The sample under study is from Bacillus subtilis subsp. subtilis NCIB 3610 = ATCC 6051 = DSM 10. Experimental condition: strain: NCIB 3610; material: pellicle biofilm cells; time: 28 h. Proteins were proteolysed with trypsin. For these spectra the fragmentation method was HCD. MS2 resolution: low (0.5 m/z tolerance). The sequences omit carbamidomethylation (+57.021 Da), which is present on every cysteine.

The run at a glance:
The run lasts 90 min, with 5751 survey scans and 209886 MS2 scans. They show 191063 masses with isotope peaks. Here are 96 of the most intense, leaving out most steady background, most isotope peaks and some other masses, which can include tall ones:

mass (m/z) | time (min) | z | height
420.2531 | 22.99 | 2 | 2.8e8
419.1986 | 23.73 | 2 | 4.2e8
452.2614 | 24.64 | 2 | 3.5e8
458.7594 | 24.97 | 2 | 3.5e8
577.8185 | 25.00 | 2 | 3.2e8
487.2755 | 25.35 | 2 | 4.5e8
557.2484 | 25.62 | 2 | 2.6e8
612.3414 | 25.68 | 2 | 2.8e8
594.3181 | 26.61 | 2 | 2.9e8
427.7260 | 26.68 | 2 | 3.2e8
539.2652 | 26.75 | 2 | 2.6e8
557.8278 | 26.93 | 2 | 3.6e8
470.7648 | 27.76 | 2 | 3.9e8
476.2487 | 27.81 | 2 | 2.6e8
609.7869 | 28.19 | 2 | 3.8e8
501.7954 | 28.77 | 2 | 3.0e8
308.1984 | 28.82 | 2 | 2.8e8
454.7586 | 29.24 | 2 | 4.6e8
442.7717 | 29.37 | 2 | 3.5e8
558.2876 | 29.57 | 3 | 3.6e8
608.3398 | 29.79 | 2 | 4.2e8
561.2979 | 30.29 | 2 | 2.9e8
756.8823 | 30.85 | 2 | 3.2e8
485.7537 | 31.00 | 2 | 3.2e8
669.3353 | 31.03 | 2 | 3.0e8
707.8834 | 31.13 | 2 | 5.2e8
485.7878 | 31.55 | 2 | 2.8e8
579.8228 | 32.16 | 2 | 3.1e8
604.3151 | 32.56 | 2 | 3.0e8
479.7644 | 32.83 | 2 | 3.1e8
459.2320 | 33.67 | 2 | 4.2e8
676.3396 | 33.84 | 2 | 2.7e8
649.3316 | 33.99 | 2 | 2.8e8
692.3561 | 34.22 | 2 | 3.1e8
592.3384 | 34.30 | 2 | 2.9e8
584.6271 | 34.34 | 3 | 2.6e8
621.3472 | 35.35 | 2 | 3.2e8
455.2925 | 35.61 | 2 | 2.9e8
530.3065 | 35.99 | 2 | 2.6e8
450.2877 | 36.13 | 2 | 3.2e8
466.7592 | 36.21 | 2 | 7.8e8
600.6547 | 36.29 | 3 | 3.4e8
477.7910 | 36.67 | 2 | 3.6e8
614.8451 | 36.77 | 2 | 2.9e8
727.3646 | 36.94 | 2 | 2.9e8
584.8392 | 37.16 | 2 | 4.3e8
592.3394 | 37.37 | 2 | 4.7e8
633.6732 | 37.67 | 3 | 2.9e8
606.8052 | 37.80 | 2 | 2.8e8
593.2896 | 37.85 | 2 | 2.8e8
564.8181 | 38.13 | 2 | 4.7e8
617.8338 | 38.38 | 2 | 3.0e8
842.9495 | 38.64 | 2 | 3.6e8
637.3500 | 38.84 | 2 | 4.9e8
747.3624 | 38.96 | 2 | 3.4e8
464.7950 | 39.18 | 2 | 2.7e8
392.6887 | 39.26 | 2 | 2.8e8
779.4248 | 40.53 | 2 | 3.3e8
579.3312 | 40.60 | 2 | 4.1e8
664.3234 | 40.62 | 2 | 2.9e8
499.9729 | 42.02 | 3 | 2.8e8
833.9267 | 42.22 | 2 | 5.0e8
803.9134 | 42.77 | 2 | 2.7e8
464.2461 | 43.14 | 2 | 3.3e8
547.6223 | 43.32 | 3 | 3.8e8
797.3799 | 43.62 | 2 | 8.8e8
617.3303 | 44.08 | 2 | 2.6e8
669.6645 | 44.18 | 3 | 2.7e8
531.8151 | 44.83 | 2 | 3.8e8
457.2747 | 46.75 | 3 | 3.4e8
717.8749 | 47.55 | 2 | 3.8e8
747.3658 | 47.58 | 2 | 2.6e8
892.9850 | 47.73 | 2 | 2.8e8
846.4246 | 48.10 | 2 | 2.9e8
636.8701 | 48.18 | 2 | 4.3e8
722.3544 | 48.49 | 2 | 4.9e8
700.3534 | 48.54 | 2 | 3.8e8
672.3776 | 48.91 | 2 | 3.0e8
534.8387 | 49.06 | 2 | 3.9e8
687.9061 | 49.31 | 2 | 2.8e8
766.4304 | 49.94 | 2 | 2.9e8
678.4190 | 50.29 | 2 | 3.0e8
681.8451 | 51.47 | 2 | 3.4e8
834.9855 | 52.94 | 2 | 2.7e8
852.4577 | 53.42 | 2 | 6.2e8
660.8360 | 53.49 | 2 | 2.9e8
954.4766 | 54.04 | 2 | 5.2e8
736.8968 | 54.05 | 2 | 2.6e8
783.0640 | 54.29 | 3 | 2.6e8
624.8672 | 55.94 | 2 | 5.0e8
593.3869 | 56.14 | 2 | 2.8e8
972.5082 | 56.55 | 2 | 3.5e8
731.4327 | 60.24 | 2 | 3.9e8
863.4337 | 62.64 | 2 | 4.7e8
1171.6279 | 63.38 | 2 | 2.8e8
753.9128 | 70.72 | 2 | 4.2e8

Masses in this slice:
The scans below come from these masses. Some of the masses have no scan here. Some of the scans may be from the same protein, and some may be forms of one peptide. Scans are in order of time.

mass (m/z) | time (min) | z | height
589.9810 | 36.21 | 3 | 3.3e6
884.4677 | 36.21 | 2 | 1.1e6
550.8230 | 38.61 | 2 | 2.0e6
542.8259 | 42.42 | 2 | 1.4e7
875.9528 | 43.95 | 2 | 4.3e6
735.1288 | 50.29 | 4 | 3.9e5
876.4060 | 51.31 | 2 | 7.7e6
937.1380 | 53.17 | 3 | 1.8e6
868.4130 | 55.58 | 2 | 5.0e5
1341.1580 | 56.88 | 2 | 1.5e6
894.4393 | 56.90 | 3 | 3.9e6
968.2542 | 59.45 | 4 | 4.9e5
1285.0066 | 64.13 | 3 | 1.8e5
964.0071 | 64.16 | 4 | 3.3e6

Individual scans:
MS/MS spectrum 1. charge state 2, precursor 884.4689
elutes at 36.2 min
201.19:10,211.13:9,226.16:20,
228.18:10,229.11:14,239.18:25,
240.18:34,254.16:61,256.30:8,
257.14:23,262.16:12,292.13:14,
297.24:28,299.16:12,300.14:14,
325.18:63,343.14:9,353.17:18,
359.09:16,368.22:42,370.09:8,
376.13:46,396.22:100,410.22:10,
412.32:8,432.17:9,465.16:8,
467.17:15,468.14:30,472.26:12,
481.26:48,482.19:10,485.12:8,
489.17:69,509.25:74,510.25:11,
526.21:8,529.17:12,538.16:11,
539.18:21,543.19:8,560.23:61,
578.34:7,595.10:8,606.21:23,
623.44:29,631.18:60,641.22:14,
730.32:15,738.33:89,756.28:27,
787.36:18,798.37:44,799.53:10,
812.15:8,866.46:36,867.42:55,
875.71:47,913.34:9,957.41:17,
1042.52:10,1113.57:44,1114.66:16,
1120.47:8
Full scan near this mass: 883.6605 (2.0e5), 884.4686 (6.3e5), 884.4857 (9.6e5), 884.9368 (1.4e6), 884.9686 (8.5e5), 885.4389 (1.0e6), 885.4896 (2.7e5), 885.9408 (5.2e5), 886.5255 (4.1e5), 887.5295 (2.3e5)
Leading candidate: QQIDAVAEDLRPDAVK, 0.99
Fragment matches: 228.18 y2-H2O | 229.11 a2 or y2-NH3 | 239.18 b2-H2O | 240.18 b2-NH3 | 257.14 b2 | 299.16 y3-H2O | 300.14 y3-NH3 | 353.17 b3-NH3 | 370.09 b3 | 432.17 y4 | 467.17 b4-H2O | 468.14 b4-NH3 | 485.12 b4 | 529.17 y5 | 538.16 b5-H2O | 539.18 b5-NH3 | 798.37 y7 | 799.53 y7 isotope | 875.71 prec-H2O 2+ | 913.34 y8 | 1042.52 y9 | 1113.57 y10 | 1114.66 y10 isotope

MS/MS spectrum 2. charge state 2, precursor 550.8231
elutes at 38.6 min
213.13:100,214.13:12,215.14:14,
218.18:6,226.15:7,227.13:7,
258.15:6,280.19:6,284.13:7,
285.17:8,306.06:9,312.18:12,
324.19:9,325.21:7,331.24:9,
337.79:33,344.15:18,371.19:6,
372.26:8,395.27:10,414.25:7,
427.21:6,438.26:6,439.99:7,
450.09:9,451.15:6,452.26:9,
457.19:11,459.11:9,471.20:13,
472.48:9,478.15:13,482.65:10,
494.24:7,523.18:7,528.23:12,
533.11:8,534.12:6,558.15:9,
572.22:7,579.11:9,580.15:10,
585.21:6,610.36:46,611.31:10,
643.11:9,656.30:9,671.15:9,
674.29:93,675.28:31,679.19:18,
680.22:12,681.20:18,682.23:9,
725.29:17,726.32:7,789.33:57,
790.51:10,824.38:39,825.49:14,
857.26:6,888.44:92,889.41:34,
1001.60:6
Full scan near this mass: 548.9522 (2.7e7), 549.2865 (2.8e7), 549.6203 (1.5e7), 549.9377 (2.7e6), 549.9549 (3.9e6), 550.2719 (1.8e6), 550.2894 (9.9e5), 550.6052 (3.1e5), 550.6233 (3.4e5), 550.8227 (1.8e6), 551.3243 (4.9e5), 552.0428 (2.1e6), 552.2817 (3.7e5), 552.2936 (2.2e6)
Leading candidate: VIVDPVM(ox)IAK, 0.99
Fragment matches: 213.13 b2 | 218.18 y2 | 284.13 a3 | 312.18 b3 | 331.24 y3 | 337.79 y6 2+ | 395.27 y7 2+ | 427.21 b4 | 478.15 y4 | 674.29 y6 | 675.28 y6 isotope | 789.33 y7 | 790.51 y7 isotope | 888.44 y8 | 889.41 y8 isotope | 1001.60 y9

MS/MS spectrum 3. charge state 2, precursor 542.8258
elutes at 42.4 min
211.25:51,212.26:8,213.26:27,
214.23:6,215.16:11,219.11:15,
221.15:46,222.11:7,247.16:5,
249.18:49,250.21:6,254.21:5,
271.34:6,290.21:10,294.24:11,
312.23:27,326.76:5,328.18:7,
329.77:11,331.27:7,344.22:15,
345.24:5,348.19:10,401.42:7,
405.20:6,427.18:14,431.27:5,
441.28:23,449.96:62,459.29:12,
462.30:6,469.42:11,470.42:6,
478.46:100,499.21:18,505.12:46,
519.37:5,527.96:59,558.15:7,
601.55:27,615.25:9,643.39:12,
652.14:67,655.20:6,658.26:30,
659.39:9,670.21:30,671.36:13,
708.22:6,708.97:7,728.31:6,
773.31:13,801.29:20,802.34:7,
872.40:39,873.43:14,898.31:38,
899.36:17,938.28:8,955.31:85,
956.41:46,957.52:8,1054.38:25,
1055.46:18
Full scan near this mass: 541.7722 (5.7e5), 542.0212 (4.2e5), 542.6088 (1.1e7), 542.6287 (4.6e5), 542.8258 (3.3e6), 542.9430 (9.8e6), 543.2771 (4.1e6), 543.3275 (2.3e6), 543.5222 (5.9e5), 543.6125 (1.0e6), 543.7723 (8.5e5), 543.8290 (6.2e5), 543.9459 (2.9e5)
Compared with scan 2, the neutral mass is about 15.99 Da lighter. The peaks in common include scan 2's b2, b3, b4 and y3. Shifted by that mass, divided by the ion's charge: scan 2's y4 to 462.30, y6 to 658.26, y6 2+ to 329.77, y7 to 773.31, y8 to 872.40.
Leading candidate: VIVDPVMIAK, 0.90
Fragment matches: 213.26 b2 | 294.24 b3-H2O | 312.23 b3 | 329.77 y6 2+ | 331.27 y3 | 427.18 b4 | 462.30 y4 | 658.26 y6 | 659.39 y6 isotope | 773.31 y7 | 872.40 y8 | 873.43 y8 isotope

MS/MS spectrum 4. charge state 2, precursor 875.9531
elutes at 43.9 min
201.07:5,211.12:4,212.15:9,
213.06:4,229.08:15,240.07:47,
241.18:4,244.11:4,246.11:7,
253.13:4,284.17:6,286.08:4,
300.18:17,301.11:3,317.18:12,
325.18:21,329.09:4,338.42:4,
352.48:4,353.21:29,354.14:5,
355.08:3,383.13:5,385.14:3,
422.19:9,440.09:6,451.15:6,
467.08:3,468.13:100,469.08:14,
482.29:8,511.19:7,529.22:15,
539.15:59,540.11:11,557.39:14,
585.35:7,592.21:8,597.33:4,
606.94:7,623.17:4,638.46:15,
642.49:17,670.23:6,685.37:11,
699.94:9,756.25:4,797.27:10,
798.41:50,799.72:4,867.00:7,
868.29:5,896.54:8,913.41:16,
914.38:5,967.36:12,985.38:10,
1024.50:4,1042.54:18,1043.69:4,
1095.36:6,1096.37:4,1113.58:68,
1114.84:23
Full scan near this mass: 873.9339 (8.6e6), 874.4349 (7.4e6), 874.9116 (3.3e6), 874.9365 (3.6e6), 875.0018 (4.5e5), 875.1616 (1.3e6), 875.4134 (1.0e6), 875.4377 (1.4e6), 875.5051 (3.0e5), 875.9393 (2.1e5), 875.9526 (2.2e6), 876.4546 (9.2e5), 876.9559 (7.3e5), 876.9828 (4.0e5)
Compared with scan 1, the neutral mass is about 17.03 Da lighter. Shared peaks include that scan's y5, y7, y8, y9 and y10. Shifted by that mass: that scan's b2 to 240.07, b3 to 353.21, b4 to 468.13.
Leading candidate: (pyro)-QQIDAVAEDLRPDAVK, 0.99
Fragment matches: 212.15 a2 | 229.08 y2-NH3 | 240.07 b2 | 246.11 y2 | 300.18 y3-NH3 | 317.18 y3 | 325.18 a3 | 353.21 b3 | 354.14 b3 isotope | 440.09 a4 | 451.15 b4-NH3 | 468.13 b4 | 469.08 b4 isotope | 529.22 y5 | 539.15 b5 | 540.11 b5 isotope | 557.39 y10 2+ | 606.94 y11 2+ | 638.46 b6 | 642.49 y12 2+ | 685.37 y6 | 699.94 y13 2+ | 798.41 y7 | 867.00 prec-H2O 2+ | 896.54 y8-NH3 | 913.41 y8 | 914.38 y8 isotope | 1024.50 y9-H2O | 1042.54 y9 | 1043.69 y9 isotope | 1113.58 y10

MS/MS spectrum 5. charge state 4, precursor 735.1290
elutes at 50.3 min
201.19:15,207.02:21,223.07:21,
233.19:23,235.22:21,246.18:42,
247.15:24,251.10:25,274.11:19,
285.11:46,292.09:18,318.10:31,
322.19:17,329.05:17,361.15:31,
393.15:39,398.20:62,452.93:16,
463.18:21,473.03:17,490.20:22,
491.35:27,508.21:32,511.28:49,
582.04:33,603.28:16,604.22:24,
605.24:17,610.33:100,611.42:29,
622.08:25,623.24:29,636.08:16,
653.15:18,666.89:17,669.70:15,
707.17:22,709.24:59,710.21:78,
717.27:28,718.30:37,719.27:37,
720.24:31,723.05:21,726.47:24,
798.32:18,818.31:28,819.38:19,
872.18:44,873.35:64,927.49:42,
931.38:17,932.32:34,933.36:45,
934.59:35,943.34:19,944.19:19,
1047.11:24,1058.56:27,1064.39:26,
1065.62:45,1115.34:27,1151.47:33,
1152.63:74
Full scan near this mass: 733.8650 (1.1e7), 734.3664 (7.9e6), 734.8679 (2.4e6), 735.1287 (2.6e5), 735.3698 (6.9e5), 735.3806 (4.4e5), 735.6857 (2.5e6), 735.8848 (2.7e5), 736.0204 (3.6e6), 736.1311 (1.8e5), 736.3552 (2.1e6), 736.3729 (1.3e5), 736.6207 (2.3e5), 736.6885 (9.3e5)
Leading candidate: unidentified

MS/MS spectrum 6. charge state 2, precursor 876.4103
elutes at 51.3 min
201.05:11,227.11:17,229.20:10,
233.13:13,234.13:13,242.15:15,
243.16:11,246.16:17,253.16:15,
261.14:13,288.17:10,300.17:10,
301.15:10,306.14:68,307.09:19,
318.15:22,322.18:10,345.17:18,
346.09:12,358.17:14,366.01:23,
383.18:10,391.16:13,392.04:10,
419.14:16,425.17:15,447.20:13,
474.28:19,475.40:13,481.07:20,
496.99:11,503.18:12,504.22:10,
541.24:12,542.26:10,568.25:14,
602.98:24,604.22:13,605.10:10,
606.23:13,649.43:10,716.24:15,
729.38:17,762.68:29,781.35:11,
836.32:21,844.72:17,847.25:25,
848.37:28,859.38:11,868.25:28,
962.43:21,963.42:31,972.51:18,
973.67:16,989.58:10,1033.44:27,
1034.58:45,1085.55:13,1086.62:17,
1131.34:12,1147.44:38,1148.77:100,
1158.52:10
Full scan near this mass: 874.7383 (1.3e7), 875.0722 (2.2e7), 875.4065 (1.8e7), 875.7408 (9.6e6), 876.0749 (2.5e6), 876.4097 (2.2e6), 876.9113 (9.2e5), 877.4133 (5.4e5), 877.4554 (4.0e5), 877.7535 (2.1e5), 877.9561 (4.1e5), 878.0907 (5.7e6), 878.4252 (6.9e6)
Leading candidate: TGM(ox)LWNADMIEEVAR, 0.99
Fragment matches: 246.16 y2 | 288.17 b3-H2O | 306.14 b3 | 345.17 y3 | 391.16 a4 | 419.14 b4 | 474.28 y4 | 716.24 y6 | 847.25 y7 | 962.43 y8 | 1033.44 y9 | 1147.44 y10

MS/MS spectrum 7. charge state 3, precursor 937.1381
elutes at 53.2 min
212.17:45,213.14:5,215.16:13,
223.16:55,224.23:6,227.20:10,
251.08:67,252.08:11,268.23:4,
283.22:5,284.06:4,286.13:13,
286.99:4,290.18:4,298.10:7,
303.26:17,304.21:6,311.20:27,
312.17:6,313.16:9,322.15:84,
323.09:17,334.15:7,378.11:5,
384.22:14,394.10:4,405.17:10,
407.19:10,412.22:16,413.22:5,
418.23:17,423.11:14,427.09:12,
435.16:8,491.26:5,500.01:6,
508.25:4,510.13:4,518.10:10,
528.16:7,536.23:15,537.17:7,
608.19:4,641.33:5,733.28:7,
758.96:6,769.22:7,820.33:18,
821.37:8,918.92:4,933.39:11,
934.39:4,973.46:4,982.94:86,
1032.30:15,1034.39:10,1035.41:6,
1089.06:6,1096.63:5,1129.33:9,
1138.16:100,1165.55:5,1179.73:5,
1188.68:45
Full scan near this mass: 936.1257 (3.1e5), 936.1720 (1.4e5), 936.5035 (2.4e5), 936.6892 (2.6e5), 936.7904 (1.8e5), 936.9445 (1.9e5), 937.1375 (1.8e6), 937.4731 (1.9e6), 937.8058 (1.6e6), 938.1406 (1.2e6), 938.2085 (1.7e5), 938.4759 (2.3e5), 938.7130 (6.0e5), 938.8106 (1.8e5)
Leading candidate: SYAITPNVPEAETLTGMTISSLDDRK, 0.98
Fragment matches: 223.16 a2 | 251.08 b2 | 286.13 y2-NH3 | 303.26 y2 | 322.15 b3 | 407.19 a4 | 418.23 y3 | 435.16 b4 | 518.10 b5-H2O or y9 2+ | 536.23 b5 | 537.17 b5 isotope | 733.28 y6 | 820.33 y7 | 821.37 y7 isotope | 933.39 y8 | 934.39 y8 isotope | 982.94 y18 2+ | 1032.30 y19 2+ | 1034.39 y9 | 1035.41 y9 isotope | 1089.06 y20 2+ | 1165.55 y10

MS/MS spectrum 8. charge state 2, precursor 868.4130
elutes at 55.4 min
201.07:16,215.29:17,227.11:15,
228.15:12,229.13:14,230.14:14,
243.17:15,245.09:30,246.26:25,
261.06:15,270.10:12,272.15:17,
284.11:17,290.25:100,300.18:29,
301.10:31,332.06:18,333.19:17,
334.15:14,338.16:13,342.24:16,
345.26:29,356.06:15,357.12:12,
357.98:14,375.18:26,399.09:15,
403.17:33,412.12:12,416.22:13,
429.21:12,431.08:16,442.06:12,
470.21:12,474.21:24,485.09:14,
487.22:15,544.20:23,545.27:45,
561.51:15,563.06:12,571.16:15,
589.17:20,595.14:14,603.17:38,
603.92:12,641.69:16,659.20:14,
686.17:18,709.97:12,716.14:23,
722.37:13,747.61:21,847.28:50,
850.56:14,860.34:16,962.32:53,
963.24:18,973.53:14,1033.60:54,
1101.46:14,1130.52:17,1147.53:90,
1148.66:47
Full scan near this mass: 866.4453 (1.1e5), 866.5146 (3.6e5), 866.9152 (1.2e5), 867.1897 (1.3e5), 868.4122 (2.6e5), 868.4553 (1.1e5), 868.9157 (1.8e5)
Compared with scan 6, the neutral mass is about 15.99 Da lighter. Recurring here: that scan's y3, y4, y7, y8, y9 and y10. Moved by the same mass: scan 6's b3 to 290.25, b4 to 403.17.
Leading candidate: TGMLWNADMIEEVAR, 0.99
Fragment matches: 229.13 y2-NH3 | 272.15 b3-H2O | 290.25 b3 | 345.26 y3 | 375.18 a4 | 403.17 b4 | 474.21 y4 | 571.16 b5-H2O | 589.17 b5 | 603.17 y5 | 686.17 b6-NH3 | 847.28 y7 | 962.32 y8 | 963.24 y8 isotope | 1033.60 y9 | 1130.52 y10-NH3 | 1147.53 y10 | 1148.66 y10 isotope

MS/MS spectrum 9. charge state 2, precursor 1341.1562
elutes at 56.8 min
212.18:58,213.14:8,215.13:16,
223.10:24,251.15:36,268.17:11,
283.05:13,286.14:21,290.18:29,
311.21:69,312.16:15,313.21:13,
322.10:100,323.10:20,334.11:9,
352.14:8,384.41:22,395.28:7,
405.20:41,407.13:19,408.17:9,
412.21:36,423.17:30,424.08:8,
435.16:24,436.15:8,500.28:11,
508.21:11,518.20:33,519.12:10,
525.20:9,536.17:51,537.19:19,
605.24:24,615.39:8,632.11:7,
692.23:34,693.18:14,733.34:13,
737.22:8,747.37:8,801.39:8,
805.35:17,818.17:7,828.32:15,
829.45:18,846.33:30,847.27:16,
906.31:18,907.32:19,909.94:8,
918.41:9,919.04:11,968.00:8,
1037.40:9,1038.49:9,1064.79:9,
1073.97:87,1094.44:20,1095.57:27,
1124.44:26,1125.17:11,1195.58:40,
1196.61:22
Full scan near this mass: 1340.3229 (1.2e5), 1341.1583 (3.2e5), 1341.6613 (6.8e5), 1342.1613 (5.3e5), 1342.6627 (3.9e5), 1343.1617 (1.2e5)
Relative to scan 7, this peptide measures about 128.09 Da lighter. Shared peaks include that scan's b2, b3, b4 and b5. Moved by the same mass: scan 7's y3 to 290.18 (y2 here), y6 to 605.24 (y5 here), y7 to 692.23 (y6 here), y8 to 805.35 (y7 here), y9 to 906.31 (y8 here).
Leading candidate: SYAITPNVPEAETLTGMTISSLDDR, 0.99
Fragment matches: 223.10 a2 | 251.15 b2 | 290.18 y2 | 322.10 b3 | 405.20 y3 | 407.13 a4 | 435.16 b4 | 436.15 b4 isotope | 500.28 y4-H2O | 508.21 a5 | 518.20 y4 | 519.12 y4 isotope | 536.17 b5 | 537.19 b5 isotope | 605.24 y5 | 615.39 b6-H2O | 692.23 y6 | 693.18 y6 isotope | 747.37 b7 | 805.35 y7 | 828.32 b8-H2O | 829.45 b8-NH3 | 846.33 b8 | 847.27 b8 isotope | 906.31 y8 | 918.41 y17 2+ | 968.00 y18 2+ | 1037.40 y9 | 1073.97 y20 2+ | 1094.44 y10 | 1195.58 y11 | 1196.61 y11 isotope

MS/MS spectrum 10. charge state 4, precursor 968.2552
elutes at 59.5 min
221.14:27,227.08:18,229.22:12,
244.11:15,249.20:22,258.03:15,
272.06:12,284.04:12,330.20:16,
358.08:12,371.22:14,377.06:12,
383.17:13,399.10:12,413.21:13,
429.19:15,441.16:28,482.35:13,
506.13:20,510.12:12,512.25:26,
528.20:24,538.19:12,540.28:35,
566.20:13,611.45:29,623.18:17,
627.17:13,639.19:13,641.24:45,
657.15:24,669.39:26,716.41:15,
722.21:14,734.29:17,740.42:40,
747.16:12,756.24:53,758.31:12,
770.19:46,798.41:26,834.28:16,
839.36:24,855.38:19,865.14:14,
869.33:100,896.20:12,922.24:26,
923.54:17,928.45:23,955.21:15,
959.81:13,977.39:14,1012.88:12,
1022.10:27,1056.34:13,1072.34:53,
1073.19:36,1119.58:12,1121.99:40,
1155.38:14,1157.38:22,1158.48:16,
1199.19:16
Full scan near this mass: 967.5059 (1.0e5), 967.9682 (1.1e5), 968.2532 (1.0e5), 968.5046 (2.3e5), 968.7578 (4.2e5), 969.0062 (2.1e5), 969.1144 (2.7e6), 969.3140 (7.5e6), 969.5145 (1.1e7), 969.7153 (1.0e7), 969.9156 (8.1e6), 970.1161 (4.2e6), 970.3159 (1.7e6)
Leading candidate: TFQELDVFGM(ox)SAITAVTAQNTLGVHGVHPLTVETLR via the M+1 peak, 0.45; else TFQELDVFGM(ox)SAITAVTAQN(deam)TLGVHGVHPLTVETLR, 0.35; else TFQELDVFGM(ox)SAITAVTAQ(deam)NTLGVHGVHPLTVETLR, 0.05
Either deamidation, or the instrument picked a heavier isotope.
Fragment matches for the leading candidate: 221.14 a2 | 249.20 b2 | 371.22 y3-H2O | 377.06 b3 | 506.13 b4 | 611.45 y11 2+ | 734.29 b6 | 865.14 y16 2+ | 922.24 y17 2+ | 928.45 y8 | 1072.34 y20 2+ | 1157.38 y22 2+

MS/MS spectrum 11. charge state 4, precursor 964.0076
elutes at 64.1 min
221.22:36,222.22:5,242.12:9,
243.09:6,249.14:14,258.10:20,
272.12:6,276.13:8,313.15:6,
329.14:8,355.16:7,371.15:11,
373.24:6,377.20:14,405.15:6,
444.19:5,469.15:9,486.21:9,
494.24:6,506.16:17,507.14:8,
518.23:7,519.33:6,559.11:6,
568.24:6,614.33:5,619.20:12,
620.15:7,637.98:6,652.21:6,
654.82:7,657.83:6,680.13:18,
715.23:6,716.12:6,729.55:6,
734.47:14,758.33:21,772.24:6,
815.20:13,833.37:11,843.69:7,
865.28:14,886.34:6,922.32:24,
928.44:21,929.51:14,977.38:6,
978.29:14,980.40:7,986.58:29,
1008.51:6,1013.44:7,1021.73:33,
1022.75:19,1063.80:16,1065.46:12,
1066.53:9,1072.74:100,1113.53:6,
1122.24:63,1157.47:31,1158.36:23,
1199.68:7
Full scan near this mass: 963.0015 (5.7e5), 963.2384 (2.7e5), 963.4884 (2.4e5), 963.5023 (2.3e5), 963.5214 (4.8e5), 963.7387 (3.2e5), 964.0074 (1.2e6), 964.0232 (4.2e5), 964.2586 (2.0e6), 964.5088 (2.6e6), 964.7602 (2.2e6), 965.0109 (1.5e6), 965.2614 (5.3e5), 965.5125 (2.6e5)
Leading candidate: TFQELDVFGMSAITAVTAQNTLGVHGVHPLTVETLR, 0.98
Fragment matches: 221.22 a2 | 249.14 b2 | 371.15 y3-H2O | 377.20 b3 | 506.16 b4 | 507.14 b4 isotope | 518.23 y4 | 619.20 b5 | 680.13 y12 2+ | 729.55 y13 2+ | 734.47 b6 | 833.37 b7 | 865.28 y16 2+ | 928.44 y8 | 929.51 y8 isotope | 980.40 b8 | 1021.73 y19 2+ | 1065.46 y9 | 1066.53 y9 isotope | 1157.47 y22 2+

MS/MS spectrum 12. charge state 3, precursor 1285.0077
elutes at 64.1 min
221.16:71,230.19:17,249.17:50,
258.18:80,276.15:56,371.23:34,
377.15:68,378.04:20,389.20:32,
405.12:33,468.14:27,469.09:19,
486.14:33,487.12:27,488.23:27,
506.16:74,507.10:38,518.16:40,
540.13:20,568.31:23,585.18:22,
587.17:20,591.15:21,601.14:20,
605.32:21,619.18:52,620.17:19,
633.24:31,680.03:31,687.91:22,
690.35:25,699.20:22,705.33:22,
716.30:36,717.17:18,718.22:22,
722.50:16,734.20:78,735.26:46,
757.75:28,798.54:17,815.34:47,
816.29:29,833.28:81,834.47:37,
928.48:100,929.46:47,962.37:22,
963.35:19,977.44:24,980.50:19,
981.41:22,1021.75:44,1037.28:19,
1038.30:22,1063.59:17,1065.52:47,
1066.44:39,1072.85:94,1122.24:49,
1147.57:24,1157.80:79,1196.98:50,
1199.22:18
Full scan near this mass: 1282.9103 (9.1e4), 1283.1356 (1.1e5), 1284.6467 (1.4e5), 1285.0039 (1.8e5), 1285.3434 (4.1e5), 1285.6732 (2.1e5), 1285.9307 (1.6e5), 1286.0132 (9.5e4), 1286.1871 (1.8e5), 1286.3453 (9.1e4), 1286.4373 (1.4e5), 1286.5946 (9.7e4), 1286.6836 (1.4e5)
Same neutral mass as scan 11, at another charge and at about the same time. Recurring here: that scan's b6, b7, b8, y4, y8, y9, y12 2+ and y19 2+.
Leading candidate: TFQELDVFGMSAITAVTAQNTLGVHGVHPLTVETLR, 0.90
Fragment matches: 221.16 a2 | 249.17 b2 | 377.15 b3 | 378.04 b3 isotope | 389.20 y3 | 506.16 b4 | 518.16 y4 | 591.15 a5 | 601.14 b5-H2O | 619.18 b5 | 620.17 b5 isotope | 680.03 y12 2+ | 716.30 b6-H2O | 717.17 b6-H2O isotope | 718.22 y6 | 734.20 b6 | 735.26 b6 isotope | 815.34 b7-H2O | 816.29 b7-H2O isotope | 833.28 b7 | 834.47 b7 isotope | 928.48 y8 | 929.46 y8 isotope | 962.37 b8-H2O | 980.50 b8 | 1021.75 y19 2+ | 1037.28 b9 | 1065.52 y9 | 1066.44 y9 isotope | 1147.57 y10-NH3

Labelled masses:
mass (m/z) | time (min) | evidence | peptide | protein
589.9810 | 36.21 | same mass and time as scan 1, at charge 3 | QQIDAVAEDLRPDAVK | thiD
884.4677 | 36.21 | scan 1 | QQIDAVAEDLRPDAVK | thiD
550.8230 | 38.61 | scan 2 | VIVDPVM(ox)IAK | thiD
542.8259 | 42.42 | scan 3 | VIVDPVMIAK | thiD
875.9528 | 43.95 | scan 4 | (pyro)-QQIDAVAEDLRPDAVK | thiD
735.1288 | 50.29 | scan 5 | unknown | -
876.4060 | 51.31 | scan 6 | TGM(ox)LWNADMIEEVAR | thiD
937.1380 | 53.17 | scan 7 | SYAITPNVPEAETLTGMTISSLDDRK | thiD
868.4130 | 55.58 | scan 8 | TGMLWNADMIEEVAR | thiD
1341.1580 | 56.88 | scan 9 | SYAITPNVPEAETLTGMTISSLDDR | thiD
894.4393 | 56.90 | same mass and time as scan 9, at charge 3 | SYAITPNVPEAETLTGMTISSLDDR | thiD
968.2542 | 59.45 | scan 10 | TFQELDVFGM(ox)SAITAVTAQNTLGVHGVHPLTVETLR via the M+1 peak (uncertain) | thiD
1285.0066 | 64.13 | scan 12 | TFQELDVFGMSAITAVTAQNTLGVHGVHPLTVETLR | thiD
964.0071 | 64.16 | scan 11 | TFQELDVFGMSAITAVTAQNTLGVHGVHPLTVETLR | thiD

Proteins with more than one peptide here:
- Scans 1, 2, 3, 4, 6, 7, 8, 9, 10, 11 and 12: 6 peptides of Hydroxymethylpyrimidine/phosphomethylpyrimidine kinase (thiD, O31620). These scans cover residues 26-92, 102-111 and 133-158 of its 271 residues.